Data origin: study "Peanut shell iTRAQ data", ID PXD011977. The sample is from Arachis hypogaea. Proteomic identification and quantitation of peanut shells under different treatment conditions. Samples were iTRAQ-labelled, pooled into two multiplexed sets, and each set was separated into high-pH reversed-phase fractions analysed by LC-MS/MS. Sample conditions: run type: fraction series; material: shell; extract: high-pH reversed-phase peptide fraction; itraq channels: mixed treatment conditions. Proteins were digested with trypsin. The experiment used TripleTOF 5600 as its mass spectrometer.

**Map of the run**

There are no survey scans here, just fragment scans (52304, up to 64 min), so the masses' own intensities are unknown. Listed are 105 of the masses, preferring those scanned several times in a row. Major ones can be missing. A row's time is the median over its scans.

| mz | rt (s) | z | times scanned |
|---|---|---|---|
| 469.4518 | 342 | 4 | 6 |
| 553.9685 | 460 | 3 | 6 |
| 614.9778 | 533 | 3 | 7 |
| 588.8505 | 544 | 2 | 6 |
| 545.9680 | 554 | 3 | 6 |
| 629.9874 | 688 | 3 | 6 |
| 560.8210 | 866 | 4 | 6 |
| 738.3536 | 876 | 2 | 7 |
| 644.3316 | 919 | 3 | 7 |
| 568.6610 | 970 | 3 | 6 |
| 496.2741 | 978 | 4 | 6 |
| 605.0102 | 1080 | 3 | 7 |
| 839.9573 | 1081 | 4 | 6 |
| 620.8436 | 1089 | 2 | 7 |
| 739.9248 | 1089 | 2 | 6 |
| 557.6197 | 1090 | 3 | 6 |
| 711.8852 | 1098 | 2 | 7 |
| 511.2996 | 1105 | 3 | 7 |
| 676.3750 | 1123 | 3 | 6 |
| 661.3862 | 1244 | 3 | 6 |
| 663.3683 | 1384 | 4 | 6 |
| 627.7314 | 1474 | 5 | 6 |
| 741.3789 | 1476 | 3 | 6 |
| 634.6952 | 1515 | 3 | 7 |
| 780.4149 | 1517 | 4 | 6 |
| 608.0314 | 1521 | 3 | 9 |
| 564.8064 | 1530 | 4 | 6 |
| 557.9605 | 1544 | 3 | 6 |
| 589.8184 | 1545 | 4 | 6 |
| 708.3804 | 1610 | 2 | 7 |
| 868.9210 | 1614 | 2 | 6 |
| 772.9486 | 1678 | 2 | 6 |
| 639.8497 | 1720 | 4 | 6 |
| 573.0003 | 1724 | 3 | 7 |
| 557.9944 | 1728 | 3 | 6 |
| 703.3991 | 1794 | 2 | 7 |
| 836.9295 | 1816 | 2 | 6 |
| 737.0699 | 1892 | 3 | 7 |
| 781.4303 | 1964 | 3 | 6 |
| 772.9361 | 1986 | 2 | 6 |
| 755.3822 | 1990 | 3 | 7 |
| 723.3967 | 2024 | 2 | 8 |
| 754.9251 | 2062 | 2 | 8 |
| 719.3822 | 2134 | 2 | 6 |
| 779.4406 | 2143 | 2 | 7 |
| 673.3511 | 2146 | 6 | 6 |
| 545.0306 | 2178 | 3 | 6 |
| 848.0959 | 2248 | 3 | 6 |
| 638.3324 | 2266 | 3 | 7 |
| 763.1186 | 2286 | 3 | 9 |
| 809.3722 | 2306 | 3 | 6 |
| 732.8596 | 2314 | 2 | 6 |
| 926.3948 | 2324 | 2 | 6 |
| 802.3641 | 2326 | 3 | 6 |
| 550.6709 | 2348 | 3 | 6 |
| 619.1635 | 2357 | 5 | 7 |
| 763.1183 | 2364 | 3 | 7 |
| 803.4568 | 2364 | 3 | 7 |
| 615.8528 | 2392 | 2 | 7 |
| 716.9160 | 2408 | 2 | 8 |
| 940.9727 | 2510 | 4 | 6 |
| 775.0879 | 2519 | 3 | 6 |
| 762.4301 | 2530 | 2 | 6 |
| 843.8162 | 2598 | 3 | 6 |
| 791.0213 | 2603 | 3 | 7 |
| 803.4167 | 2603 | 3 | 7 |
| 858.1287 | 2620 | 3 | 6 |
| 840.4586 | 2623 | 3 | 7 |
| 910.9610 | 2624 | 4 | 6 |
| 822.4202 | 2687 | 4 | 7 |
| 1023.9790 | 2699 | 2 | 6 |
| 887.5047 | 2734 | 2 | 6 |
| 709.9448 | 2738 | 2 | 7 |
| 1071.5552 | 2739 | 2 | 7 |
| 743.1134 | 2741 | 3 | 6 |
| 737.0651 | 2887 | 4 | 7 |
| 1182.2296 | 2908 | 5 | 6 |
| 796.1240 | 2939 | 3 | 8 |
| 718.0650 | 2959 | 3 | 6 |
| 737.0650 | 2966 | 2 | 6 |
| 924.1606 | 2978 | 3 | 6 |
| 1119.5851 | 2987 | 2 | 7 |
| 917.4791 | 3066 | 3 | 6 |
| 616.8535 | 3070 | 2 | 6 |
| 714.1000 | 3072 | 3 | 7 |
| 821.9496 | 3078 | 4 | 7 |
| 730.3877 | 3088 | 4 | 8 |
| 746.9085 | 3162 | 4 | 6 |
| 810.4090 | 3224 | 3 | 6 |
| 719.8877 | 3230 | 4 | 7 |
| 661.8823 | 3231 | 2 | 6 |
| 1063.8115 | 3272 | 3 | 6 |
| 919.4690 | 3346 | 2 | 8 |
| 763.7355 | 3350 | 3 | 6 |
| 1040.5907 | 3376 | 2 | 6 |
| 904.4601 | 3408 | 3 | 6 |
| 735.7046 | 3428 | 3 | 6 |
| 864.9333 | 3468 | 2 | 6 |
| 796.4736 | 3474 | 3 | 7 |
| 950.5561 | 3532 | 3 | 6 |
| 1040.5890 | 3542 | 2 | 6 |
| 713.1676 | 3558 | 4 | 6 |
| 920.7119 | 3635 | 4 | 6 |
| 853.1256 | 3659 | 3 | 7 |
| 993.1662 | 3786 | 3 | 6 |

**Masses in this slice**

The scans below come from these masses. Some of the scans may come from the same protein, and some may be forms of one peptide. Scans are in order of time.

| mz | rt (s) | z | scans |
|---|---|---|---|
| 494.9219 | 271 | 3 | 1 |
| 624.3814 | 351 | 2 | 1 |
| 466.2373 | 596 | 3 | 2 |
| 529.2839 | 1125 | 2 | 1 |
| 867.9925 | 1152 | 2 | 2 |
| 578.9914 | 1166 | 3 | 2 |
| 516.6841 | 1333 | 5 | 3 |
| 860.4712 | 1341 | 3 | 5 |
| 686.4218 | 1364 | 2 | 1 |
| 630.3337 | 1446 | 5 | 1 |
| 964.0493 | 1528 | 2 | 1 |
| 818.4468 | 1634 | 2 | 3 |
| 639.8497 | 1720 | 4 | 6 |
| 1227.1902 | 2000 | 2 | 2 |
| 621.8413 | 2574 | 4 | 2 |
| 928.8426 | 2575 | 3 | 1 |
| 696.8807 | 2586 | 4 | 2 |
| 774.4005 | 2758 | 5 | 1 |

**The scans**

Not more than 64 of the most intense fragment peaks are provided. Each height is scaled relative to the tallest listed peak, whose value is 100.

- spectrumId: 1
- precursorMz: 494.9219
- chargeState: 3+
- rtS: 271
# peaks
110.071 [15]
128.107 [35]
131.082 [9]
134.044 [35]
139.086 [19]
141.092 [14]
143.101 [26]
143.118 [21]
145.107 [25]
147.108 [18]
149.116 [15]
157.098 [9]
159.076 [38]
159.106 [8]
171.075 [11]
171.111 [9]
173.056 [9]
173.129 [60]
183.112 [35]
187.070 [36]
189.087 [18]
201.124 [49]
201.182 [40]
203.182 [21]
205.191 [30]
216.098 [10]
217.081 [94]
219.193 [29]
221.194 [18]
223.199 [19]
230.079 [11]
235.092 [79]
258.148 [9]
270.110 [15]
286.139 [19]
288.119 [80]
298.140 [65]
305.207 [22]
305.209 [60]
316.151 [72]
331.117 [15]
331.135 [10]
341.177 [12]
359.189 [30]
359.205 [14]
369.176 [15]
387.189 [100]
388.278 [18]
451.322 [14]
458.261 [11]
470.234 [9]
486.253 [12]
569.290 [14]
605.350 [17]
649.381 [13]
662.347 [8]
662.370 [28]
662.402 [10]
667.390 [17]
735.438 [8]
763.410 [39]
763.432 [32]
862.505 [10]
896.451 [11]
Call: VTDAVTGGDK(+304.21)TD (very strong, 99%)
Assignments:
134.044  y1
173.129  a2
183.112  b2-18
201.124  b2
216.098  internal TGG
217.081  y2-18
230.079  internal GGD
235.092  y2
270.110  internal TDA-18
286.139  internal DAV
288.119  internal TDA
298.140  b3-18
305.209  whole tag
316.151  b3
359.189  a4
369.176  b4-18
387.189  b4
458.261  a5
486.253  b5
569.290  b6-18
649.381  y3-18
667.390  y3
896.451  y6

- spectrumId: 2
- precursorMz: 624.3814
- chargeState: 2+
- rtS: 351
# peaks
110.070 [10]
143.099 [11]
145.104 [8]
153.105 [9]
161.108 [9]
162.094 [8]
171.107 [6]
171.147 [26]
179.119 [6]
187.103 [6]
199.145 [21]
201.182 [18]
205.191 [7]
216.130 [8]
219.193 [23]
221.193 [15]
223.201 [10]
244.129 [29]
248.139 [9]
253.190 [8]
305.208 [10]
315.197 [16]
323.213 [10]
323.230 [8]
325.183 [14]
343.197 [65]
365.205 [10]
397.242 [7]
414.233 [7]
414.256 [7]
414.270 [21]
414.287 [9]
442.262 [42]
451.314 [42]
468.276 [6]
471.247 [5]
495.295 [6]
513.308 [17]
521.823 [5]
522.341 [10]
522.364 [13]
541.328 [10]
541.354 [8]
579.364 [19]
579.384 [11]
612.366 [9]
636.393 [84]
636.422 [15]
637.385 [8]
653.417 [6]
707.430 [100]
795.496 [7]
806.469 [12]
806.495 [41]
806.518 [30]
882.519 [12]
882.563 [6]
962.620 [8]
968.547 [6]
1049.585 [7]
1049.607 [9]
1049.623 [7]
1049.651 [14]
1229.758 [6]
Call: VVSGVVAGGAK(+304.21) (very strong, 99%)
Assignments:
171.147  a2
199.145  b2
244.129  internal VSG
305.208  whole tag
325.183  b4-18
343.197  b4
414.270  a5
442.262  b5
451.314  y1
541.328  b6
579.384  y3
612.366  b7
636.393  y4
707.430  y5
806.495  y6
1049.623  y9

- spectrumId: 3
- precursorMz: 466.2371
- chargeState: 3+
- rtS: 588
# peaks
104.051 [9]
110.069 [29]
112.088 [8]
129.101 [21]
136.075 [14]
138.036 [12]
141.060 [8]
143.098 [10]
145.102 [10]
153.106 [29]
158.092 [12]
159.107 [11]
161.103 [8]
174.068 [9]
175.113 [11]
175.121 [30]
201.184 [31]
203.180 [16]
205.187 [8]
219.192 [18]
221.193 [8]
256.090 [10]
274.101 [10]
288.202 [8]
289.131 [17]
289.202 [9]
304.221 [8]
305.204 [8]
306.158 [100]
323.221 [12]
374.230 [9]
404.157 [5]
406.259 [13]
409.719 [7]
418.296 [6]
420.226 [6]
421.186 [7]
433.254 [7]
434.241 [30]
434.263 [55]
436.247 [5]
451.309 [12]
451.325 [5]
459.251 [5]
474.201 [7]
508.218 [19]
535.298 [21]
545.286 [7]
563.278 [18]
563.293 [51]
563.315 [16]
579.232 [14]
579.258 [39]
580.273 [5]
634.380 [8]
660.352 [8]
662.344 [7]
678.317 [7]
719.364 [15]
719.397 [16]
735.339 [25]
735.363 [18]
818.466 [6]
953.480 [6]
Call: (+304.21)-EEVGVASDMR (very strong, 99%)
Assignments:
104.051  immonium M
112.088  immonium R-17
158.092  y1-17
175.121  y1
256.090  internal ASD-18
274.101  internal ASD
289.131  y2-17
306.158  y2
404.157  y3-17
406.259  a1
421.186  y3
434.263  b1
508.218  y4
535.298  a2
545.286  b2-18
563.293  b2
579.258  y5
634.380  a3
678.317  y6
719.397  b4
735.339  y7
818.466  b5

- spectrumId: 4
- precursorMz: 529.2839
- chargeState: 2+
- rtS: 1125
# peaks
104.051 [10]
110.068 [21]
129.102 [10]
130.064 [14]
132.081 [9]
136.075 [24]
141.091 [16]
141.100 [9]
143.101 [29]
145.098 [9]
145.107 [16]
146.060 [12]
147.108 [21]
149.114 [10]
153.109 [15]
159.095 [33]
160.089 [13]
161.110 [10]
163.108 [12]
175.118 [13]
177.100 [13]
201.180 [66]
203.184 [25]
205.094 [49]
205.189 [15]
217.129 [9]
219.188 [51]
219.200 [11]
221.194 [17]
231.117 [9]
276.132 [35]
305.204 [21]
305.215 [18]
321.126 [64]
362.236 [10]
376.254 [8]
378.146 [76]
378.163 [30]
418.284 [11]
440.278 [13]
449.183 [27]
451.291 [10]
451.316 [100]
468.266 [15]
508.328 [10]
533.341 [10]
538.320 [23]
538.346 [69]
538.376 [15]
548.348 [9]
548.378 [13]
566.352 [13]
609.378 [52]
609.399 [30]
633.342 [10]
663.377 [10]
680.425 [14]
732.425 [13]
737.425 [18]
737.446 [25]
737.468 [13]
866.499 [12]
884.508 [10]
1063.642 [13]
Call: (+42.01)-MFGAASK(+304.21) (very strong, 99%)
Assignments:
104.051  immonium M
146.060  a1
276.132  internal FGA
321.126  b2
378.146  b3
449.183  b4
451.316  y1
538.346  y2
609.378  y3
680.425  y4
737.446  y5
866.499  y6-18
884.508  y6

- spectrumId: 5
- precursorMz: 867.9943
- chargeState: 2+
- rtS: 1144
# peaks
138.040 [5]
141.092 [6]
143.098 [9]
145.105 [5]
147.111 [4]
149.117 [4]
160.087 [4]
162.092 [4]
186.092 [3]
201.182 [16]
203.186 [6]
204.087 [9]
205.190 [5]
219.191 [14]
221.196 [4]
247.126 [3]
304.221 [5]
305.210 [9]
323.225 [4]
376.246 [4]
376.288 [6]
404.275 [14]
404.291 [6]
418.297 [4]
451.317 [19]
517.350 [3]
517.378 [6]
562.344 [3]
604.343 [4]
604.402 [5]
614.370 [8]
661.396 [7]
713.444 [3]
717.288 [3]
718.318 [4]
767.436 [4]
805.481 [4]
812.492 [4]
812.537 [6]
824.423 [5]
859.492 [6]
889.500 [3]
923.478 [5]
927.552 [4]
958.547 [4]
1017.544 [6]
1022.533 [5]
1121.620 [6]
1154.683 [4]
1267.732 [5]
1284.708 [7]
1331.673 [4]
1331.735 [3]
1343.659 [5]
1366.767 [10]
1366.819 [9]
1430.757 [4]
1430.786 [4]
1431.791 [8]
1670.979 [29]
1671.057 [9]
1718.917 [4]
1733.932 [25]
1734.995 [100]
Call: (+304.21)-VLSGM(+15.99)DVVYK(+304.21) (very strong, 99%)
Assignments:
305.210  whole tag
376.288  a1
404.275  b1
451.317  y1
604.402  b3
614.370  y2
713.444  y3
859.492  precursor-17^2+
923.478  b6
927.552  y5
958.547  b7-64
1022.533  b7
1121.620  b8
1331.735  y9
1734.995  precursor

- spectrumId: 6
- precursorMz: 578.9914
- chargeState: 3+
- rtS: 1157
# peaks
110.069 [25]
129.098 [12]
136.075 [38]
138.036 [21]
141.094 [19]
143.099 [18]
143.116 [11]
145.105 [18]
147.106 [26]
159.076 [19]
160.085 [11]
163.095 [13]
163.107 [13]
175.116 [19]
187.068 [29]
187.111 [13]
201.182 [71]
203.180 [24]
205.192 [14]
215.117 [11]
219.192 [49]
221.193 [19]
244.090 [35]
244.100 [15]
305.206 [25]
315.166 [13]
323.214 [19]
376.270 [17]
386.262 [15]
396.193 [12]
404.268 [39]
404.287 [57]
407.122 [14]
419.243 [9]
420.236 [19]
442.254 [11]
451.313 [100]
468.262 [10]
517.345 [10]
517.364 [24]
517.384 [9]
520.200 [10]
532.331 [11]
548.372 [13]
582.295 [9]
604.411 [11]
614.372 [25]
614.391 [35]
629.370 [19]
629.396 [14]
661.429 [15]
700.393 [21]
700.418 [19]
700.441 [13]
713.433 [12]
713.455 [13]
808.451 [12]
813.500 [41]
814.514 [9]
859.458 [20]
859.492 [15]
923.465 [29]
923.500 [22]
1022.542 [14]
The same neutral mass as scan 5, at another charge and at about the same time. Shared peaks include scan 5's b6, b7, y1, y2 and y3.
Call: (+304.21)-VLSGM(+15.99)DVVYK(+304.21) (strong, 90%)
Assignments:
136.075  immonium Y
404.287  b1
407.122  internal SGM(+15.99)D
451.313  y1
517.364  b2
614.372  y2
661.429  b4
713.455  y3
808.451  b5
923.465  b6
1022.542  b7

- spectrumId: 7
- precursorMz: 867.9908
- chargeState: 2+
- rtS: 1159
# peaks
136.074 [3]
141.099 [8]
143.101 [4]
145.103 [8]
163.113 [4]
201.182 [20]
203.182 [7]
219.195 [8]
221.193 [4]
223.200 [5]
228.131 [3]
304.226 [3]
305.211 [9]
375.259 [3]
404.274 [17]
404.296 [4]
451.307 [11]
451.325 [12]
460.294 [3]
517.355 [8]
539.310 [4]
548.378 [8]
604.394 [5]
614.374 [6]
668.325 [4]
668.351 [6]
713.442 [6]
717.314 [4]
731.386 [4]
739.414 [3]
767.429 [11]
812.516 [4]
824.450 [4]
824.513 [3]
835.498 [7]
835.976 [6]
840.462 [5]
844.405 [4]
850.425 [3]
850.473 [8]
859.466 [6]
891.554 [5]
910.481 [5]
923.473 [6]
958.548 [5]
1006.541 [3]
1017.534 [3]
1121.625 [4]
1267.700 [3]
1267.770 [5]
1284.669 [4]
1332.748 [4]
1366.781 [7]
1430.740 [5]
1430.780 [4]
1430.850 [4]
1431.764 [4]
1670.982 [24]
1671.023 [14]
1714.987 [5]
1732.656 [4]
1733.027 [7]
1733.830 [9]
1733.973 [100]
Same precursor as scan 5 and at about the same time. Shared peaks include that scan's b1, b3, b6, b8, y1, y2 and y3.
Call: (+304.21)-VLSGM(+15.99)DVVYK(+304.21) (very strong, 99%)
Assignments:
136.074  immonium Y
305.211  whole tag
404.274  b1
451.325  y1
517.355  b2
604.394  b3
614.374  y2
713.442  y3
812.516  y4
859.466  precursor-17^2+
923.473  b6
958.548  b7-64
1121.625  b8
1267.700  y9-64
1284.669  b9

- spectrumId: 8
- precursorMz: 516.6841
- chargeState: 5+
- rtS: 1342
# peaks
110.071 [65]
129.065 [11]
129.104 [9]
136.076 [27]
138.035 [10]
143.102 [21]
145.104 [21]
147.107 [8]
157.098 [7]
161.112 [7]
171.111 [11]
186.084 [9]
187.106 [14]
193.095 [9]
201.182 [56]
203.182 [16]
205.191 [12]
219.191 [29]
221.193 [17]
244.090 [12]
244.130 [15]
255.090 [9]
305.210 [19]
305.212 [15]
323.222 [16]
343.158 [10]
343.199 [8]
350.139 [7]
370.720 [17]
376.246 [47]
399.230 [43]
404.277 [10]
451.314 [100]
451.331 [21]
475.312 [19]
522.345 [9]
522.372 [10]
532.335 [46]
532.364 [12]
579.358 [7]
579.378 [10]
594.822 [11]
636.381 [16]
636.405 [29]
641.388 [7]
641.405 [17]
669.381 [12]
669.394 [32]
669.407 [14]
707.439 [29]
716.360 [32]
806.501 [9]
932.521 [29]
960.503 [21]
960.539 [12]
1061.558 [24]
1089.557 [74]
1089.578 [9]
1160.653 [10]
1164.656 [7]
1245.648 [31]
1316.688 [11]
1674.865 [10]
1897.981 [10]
Call: (+304.21)-AVGHAGYEVGADVSGVVAGGAK(+304.21) (very strong, 99%)
Assignments:
110.071  immonium H
129.065  internal AG
136.076  immonium Y
157.098  internal VG
171.111  internal VA
187.106  internal VS
244.090  internal GAD
244.130  internal VSG
305.210  whole tag
343.158  internal VGAD
343.199  internal VSGV
370.720  b5^2+
376.246  b1
399.230  b6^2+
451.314  y1
475.312  b2
522.345  y2
532.335  b3
579.378  y3
594.822  b9^2+
636.405  y4
641.405  a4
669.394  b4
707.439  y5
716.360  b12^2+
806.501  y6
932.521  a7
960.503  b7
1061.558  a8
1089.557  b8
1245.648  b10
1316.688  b11
1674.865  b15

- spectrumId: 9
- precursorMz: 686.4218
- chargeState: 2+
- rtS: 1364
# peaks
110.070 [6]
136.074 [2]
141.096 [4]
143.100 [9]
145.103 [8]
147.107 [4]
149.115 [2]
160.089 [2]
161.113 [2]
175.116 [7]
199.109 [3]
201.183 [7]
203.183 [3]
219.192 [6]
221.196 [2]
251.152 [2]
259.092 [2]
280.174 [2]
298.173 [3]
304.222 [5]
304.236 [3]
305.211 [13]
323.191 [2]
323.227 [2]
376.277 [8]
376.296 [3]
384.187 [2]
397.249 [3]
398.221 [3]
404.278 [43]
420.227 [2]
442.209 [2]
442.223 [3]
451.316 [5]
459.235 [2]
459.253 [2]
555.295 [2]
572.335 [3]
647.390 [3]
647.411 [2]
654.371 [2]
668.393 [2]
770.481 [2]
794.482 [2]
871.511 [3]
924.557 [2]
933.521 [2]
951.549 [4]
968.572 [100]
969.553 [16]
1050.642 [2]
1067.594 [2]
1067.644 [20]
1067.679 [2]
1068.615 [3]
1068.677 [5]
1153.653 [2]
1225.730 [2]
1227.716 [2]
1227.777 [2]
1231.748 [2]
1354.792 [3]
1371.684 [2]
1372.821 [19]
Call: (+304.21)-VPTVVLHFR (very strong, 99%)
Assignments:
110.070  immonium H
175.116  y1
199.109  internal PT
251.152  internal LH
305.211  whole tag
398.221  internal LHF
404.278  b1
442.223  y3-17
459.253  y3
555.295  y4-17
572.335  y4
647.390  internal PTVVLH
654.371  y5-17
770.481  y6
871.511  y7
951.549  y8-17
968.572  y8
1050.642  b7

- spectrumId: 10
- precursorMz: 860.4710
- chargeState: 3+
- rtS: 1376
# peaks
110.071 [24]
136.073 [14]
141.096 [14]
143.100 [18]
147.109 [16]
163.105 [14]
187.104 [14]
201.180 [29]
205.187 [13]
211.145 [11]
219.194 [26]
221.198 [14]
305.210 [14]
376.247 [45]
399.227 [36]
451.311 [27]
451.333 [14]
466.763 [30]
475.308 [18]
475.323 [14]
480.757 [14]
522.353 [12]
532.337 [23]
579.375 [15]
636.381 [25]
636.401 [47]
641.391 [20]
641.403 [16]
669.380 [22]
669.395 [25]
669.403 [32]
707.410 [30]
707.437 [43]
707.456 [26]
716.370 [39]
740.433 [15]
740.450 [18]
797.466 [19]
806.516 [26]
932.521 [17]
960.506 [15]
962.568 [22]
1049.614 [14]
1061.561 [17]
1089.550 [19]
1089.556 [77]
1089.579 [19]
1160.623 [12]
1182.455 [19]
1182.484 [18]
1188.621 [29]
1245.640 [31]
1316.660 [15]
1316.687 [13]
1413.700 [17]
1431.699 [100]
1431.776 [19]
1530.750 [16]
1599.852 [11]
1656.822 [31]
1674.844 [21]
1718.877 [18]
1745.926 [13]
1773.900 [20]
The same neutral mass as scan 8, at another charge. Shared peaks include scan 8's b12^2+, b15, y1, y2, y3, y4, y5 and y6.
Call: (+304.21)-AVGHAGYEVGADVSGVVAGGAK(+304.21) (very strong, 99%)
Assignments:
110.071  immonium H
136.073  immonium Y
305.210  whole tag
376.247  b1
399.227  b6^2+
451.311  y1
475.323  b2
480.757  b7^2+
522.353  y2
532.337  b3
579.375  y3
636.401  y4
641.403  a4
669.395  b4
707.437  y5
716.370  b12^2+
740.433  b5
797.466  b6
806.516  y6
932.521  a7
960.506  b7
1049.614  y9
1061.561  a8
1089.556  b8
1188.621  b9
1245.640  b10
1316.687  b11
1413.700  b12-18
1431.699  b12
1656.822  b15-18
1674.844  b15
1773.900  b16

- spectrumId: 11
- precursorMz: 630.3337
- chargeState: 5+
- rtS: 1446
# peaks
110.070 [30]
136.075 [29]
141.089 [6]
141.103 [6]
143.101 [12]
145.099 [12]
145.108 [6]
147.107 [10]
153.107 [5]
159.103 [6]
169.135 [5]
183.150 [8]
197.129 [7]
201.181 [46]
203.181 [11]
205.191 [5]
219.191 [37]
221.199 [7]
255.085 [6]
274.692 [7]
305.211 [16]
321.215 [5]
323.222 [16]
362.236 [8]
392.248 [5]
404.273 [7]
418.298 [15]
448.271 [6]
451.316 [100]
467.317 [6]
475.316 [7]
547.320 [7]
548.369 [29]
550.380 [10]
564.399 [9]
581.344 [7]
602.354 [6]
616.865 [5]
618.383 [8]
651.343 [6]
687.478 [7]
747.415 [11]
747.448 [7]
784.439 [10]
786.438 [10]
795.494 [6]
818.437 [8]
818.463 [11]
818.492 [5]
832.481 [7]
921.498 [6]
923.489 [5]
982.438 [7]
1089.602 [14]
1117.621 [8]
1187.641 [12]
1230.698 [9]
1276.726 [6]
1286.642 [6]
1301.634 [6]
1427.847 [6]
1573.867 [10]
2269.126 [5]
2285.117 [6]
Call: none found

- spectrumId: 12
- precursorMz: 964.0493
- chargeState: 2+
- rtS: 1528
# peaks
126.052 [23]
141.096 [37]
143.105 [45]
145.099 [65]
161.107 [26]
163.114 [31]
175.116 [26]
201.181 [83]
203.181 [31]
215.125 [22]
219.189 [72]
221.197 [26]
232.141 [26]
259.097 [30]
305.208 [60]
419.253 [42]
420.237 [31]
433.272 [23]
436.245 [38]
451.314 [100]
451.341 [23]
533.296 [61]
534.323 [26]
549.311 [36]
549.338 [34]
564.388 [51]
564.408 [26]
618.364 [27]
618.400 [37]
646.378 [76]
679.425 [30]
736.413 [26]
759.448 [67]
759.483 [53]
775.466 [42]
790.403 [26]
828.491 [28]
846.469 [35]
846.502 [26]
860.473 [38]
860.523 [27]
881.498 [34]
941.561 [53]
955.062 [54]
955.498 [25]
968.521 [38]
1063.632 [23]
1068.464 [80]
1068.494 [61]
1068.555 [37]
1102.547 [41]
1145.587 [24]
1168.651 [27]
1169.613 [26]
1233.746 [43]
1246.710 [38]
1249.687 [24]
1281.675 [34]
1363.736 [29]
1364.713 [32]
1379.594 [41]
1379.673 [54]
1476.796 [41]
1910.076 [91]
Call: (+304.21)-NNLLSISSDDLK(+304.21) (very strong, 99%)
Assignments:
419.253  b1
451.314  y1
533.296  b2
564.408  y2
646.378  b3
679.425  y3
828.491  b5-18
846.502  b5
881.498  y5
941.561  b6-18
955.062  precursor-18^2+
968.521  y6
1168.651  y8
1476.796  b11

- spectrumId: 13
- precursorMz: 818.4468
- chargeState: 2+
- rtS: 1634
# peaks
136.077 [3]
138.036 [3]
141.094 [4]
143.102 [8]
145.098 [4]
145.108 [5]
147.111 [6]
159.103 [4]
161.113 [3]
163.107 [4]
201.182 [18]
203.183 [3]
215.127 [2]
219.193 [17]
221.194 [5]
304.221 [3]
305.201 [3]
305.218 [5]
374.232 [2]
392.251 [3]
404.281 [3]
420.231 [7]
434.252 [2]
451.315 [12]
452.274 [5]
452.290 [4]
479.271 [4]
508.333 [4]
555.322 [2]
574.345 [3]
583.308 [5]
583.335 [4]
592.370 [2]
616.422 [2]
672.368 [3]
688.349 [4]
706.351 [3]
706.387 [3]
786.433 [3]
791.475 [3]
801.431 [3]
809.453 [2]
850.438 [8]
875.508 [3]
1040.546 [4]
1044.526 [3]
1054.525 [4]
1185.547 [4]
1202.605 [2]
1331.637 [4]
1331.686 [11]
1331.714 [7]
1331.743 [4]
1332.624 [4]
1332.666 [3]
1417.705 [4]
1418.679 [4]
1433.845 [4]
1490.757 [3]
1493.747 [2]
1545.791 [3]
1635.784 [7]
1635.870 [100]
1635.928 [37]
Call: (+304.21)-SSIEEMFGK(+304.21) (strong, 90%)
Assignments:
392.251  b1
451.315  y1
479.271  b2
508.333  y2
574.345  b3-18
592.370  b3
786.433  y4
809.453  precursor-18^2+
850.438  b5
1044.526  y6
1185.547  b8
1635.870  precursor

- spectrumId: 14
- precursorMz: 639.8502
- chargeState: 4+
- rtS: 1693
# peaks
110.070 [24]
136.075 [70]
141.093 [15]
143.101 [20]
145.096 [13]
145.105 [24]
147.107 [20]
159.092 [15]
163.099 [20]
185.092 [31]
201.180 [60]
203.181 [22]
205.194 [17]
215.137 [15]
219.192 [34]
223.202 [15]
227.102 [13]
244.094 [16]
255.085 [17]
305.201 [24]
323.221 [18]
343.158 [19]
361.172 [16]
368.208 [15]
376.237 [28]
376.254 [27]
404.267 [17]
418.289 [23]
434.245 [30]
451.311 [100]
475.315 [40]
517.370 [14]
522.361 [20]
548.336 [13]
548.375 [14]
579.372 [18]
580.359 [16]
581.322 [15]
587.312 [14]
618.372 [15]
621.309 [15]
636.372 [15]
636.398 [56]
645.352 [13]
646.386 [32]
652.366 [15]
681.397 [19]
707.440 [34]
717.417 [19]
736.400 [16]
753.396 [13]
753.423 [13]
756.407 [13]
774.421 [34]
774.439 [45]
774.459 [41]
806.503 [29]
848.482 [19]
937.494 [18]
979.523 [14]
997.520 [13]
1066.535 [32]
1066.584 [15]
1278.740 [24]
Call: (+304.21)-AVGNAGYEVGADVSGVVAGGAK(+304.21) (very strong, 99%)
Assignments:
136.075  immonium Y
244.094  internal GAD
343.158  internal VGAD
376.254  b1
451.311  y1
475.315  b2
522.361  y2
579.372  y3
636.398  y4
646.386  b4
707.440  y5
717.417  b5
774.439  b6
806.503  y6
937.494  b7
1066.535  b8

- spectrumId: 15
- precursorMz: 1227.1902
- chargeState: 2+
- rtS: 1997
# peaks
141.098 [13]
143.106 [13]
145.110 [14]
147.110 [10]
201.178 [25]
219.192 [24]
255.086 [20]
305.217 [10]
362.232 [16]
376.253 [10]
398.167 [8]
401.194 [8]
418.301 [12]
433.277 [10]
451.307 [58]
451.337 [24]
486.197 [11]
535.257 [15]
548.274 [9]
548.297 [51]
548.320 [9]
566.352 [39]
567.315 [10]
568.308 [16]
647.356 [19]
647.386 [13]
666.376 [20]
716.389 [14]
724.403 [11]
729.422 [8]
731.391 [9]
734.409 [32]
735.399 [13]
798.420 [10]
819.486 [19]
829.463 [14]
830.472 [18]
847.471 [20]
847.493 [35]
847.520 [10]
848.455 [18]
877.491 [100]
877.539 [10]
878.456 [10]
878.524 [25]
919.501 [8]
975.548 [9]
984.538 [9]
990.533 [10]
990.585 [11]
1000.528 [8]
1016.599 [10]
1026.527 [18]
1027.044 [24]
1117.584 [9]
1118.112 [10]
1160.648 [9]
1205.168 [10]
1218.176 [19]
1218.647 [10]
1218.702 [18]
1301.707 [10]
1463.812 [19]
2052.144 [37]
Call: (+304.21)-GADVSLPAGNYLIPVDDK(+304.21) picked at isotope +1 (very strong, 98%)
Assignments:
305.217  whole tag
362.232  b1
433.277  b2
548.297  b3
566.352  y2
647.356  b4
716.389  b5-18
734.409  b5
829.463  b6-18
830.472  b6-18 13C
847.493  b6
877.491  y5
990.585  y6
1218.176  precursor-17^2+

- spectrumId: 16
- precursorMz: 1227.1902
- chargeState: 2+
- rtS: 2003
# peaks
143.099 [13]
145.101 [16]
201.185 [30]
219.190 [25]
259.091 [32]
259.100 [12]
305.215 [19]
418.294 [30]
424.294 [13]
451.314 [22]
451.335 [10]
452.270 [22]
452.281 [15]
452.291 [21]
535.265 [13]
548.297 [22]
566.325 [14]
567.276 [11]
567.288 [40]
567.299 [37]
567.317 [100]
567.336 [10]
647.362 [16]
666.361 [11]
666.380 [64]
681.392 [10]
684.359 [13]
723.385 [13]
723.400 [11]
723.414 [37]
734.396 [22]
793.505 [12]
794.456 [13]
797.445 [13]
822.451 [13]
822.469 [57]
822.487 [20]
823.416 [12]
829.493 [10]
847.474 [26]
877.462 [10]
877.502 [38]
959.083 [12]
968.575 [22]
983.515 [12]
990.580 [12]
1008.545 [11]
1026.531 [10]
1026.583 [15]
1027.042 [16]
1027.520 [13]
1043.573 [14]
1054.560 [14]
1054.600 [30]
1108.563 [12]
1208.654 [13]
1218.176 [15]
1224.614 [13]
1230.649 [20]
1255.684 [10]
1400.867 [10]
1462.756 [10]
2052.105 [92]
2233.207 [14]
Call: (+304.21)-GADVSLPAGNYLIPVDDK(+304.21) picked at isotope +1 (moderate, 65%)
Assignments:
451.314  y1
548.297  b3
647.362  b4
734.396  b5
847.474  b6
877.502  y5
990.580  y6
1054.600  b9-18
1218.176  precursor-17^2+
1462.756  b12

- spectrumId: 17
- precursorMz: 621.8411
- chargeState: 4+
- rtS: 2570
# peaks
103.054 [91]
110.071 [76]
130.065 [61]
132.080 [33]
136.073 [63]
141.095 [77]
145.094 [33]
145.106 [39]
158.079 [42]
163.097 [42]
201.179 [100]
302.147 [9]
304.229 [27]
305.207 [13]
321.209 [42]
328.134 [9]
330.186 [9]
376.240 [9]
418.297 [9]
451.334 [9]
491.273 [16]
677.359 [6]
Call: unknown

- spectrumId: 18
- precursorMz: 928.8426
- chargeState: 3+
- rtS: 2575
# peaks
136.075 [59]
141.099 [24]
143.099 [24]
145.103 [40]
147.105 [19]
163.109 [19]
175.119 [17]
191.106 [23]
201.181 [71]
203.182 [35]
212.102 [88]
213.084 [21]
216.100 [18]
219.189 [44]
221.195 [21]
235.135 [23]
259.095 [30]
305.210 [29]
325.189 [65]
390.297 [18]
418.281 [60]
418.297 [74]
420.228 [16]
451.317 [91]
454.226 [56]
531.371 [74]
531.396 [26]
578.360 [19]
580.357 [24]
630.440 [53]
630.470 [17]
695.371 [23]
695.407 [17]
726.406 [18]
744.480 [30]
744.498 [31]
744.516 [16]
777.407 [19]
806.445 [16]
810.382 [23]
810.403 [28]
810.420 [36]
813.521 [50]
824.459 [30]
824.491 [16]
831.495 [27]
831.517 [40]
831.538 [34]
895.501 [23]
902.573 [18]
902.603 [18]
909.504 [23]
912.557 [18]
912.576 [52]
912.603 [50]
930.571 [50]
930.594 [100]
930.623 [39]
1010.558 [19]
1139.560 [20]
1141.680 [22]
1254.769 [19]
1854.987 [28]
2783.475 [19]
Call: (+304.21)-LLVNSVPNLEYVETVDDEK(+304.21) (very strong, 99%)
Assignments:
136.075  immonium Y
305.210  whole tag
390.297  a1
418.297  b1
451.317  y1
454.226  internal PNLE
531.371  b2
580.357  y2
630.440  b3
744.498  b4
810.420  y4
813.521  b5-18
831.517  b5
912.576  b6-18
930.594  b6
1139.560  y7
1141.680  b8
1254.769  b9

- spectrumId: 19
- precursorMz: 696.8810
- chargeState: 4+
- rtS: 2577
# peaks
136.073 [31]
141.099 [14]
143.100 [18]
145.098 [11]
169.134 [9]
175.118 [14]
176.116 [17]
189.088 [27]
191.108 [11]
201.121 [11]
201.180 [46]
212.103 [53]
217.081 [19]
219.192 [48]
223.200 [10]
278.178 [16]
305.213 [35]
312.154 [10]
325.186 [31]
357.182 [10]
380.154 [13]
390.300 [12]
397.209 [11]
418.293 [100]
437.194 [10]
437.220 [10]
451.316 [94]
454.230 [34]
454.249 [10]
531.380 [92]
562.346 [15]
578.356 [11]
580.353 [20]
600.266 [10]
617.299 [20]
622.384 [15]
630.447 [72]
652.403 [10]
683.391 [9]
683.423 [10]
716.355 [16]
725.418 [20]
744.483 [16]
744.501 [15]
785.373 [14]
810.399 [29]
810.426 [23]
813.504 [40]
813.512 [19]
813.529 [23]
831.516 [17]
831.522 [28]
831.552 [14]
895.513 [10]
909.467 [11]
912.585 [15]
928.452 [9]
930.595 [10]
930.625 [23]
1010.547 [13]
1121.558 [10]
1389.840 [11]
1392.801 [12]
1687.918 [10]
Same neutral mass as scan 18, at another charge and at about the same time. Shared peaks include scan 18's b2, b3, b4, b5, b6, y1, y2 and y4.
Call: (+304.21)-LLVNSVPNLEYVETVDDEK(+304.21) (very strong, 99%)
Assignments:
136.073  immonium Y
201.121  internal TV
212.103  internal PN
305.213  whole tag
325.186  internal PNL
390.300  a1
418.293  b1
451.316  y1
454.230  internal PNLE
531.380  b2
562.346  y2-18
580.353  y2
630.447  b3
716.355  internal PNLEYV
744.501  b4
810.426  y4
813.512  b5-18
831.522  b5
909.467  y5
912.585  b6-18
930.595  b6
1010.547  y6
1121.558  y7-18

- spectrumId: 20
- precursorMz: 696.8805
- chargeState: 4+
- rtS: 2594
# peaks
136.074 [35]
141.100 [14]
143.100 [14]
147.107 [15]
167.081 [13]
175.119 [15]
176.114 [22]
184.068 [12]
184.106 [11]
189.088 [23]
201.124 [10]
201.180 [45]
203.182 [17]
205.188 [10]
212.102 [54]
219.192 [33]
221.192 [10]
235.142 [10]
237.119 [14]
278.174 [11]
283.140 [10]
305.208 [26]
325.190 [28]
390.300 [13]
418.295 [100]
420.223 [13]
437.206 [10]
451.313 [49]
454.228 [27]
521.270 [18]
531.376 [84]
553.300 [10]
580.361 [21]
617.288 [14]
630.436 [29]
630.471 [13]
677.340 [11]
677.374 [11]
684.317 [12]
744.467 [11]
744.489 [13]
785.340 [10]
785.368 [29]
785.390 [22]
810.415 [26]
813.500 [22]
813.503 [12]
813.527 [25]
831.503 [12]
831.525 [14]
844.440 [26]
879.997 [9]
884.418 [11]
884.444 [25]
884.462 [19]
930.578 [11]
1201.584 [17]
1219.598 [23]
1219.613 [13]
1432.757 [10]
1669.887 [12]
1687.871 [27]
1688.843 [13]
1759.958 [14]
The same precursor as scan 19 and at about the same time. The peaks in common include scan 19's b1, b2, b4, b5, b6, y1, y2 and y4.
Call: (+304.21)-LLVNSVPNLEYVETVDDEK(+304.21) (strong, 90%)
Assignments:
136.074  immonium Y
390.300  a1
418.295  b1
451.313  y1
454.228  internal PNLE
531.376  b2
580.361  y2
617.288  internal PNLEY
677.374  y3-18
744.489  b4
810.415  y4
813.503  b5-18
831.525  b5
930.578  b6

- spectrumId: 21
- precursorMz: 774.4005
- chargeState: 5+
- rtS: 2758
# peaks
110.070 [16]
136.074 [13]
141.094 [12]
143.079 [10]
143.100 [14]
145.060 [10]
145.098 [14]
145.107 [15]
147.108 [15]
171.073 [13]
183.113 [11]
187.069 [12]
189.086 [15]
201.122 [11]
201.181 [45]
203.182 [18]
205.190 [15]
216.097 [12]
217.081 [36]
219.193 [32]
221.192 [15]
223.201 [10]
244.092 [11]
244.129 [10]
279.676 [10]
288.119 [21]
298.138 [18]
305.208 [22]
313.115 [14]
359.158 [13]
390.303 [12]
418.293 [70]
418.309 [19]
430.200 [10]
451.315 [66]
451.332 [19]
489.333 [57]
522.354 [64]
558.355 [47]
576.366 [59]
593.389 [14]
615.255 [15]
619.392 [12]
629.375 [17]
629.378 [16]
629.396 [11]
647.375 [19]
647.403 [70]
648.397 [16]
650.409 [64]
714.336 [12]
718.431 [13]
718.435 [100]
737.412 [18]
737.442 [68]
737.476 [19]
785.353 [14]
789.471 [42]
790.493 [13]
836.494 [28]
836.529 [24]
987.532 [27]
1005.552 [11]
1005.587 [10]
Call: (+304.21)-LASAAAN(+0.98)TVTDAAEAVGHAGYEVGADASGVVSGAAK(+304.21) (moderate, 80%)
Assignments:
110.070  immonium H
136.074  immonium Y
143.079  internal AA
145.060  internal SG
183.113  internal TV-18
187.069  internal AN(+0.98)
189.086  internal N(+0.98)T-28
201.122  internal TV
216.097  internal ASG
217.081  internal N(+0.98)T
244.092  internal GAD
244.129  internal SGV
288.119  internal AN(+0.98)T
305.208  whole tag
390.303  a1
418.293  b1
451.315  y1
489.333  b2
522.354  y2
558.355  b3-18
576.366  b3
593.389  y3
629.396  b4-18
647.403  b4
650.409  y4
718.435  b5
737.442  y5
789.471  b6
987.532  b8-18
1005.552  b8

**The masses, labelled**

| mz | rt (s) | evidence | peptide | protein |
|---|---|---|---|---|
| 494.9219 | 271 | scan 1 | VTDAVTGGDK(+304.21)TD | Uncharacterized protein (A0A6B9VBK0) |
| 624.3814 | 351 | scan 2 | VVSGVVAGGAK(+304.21) | Uncharacterized protein (A0A6B9VBK0) |
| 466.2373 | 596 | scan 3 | (+304.21)-EEVGVASDMR | Histidine--tRNA ligase, cytoplasmic (A0A445DKF6) |
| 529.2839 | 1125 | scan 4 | (+42.01)-MFGAASK(+304.21) | Uncharacterized protein (A0A6B9VBK0) |
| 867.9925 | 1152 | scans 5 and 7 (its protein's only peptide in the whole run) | (+304.21)-VLSGM(+15.99)DVVYK(+304.21) | Peptidyl-prolyl cis-trans isomerase (A0A445EW07) (rests on one peptide) |
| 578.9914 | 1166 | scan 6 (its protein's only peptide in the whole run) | (+304.21)-VLSGM(+15.99)DVVYK(+304.21) | Peptidyl-prolyl cis-trans isomerase (A0A445EW07) (rests on one peptide) |
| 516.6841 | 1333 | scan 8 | (+304.21)-AVGHAGYEVGADVSGVVAGGAK(+304.21) | Uncharacterized protein (A0A6B9VBK0) |
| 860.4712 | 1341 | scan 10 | (+304.21)-AVGHAGYEVGADVSGVVAGGAK(+304.21) | Uncharacterized protein (A0A6B9VBK0) |
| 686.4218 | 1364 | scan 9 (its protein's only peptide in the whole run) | (+304.21)-VPTVVLHFR | Peptidase A1 domain-containing protein (A0A445C1N1) (rests on one peptide) |
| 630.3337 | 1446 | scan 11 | no label | - |
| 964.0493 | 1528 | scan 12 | (+304.21)-NNLLSISSDDLK(+304.21) | a variant or close relative of Histidine--tRNA ligase, cytoplasmic (A0A445DKF6) |
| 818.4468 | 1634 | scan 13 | (+304.21)-SSIEEMFGK(+304.21) | Histidine--tRNA ligase, cytoplasmic (A0A445DKF6) |
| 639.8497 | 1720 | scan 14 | (+304.21)-AVGNAGYEVGADVSGVVAGGAK(+304.21) | Uncharacterized protein (A0A6B9VBK0) |
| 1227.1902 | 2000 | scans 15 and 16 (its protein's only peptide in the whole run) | (+304.21)-GADVSLPAGNYLIPVDDK(+304.21) picked at isotope +1 | Peptidase A1 domain-containing protein (A0A445C1N1) (rests on one peptide) |
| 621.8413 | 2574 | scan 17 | no label | - |
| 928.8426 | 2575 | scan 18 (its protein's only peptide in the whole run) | (+304.21)-LLVNSVPNLEYVETVDDEK(+304.21) | Pyridoxal phosphate homeostasis protein (A0A445DJX5) (rests on one peptide) |
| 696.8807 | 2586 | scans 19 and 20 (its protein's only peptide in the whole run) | (+304.21)-LLVNSVPNLEYVETVDDEK(+304.21) | Pyridoxal phosphate homeostasis protein (A0A445DJX5) (rests on one peptide) |
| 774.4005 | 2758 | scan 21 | (+304.21)-LASAAAN(+0.98)TVTDAAEAVGHAGYEVGADASGVVSGAAK(+304.21) (uncertain) | Uncharacterized protein (A0A6B9VBK0), if the peptide is right |

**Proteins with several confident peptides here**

- Scans 1, 2, 4, 8, 10 and 14: 5 peptides of Uncharacterized protein (DS421_19g665770, A0A6B9VBK0). These scans cover residues 1-7, 66-87, 99-131 and 144-155 of its 155 residues. Scan 21 may belong here too.
- Scans 3, 12 and 13: 3 peptides of Histidine--tRNA ligase, cytoplasmic (Ahy_A04g021479, A0A445DKF6) or of its close relatives.
- Scans 9 and 15: 2 peptides of Peptidase A1 domain-containing protein (Ahy_A08g041108, A0A445C1N1). These scans cover residues 413-439 of its 483 residues. Scan 16 may belong here too.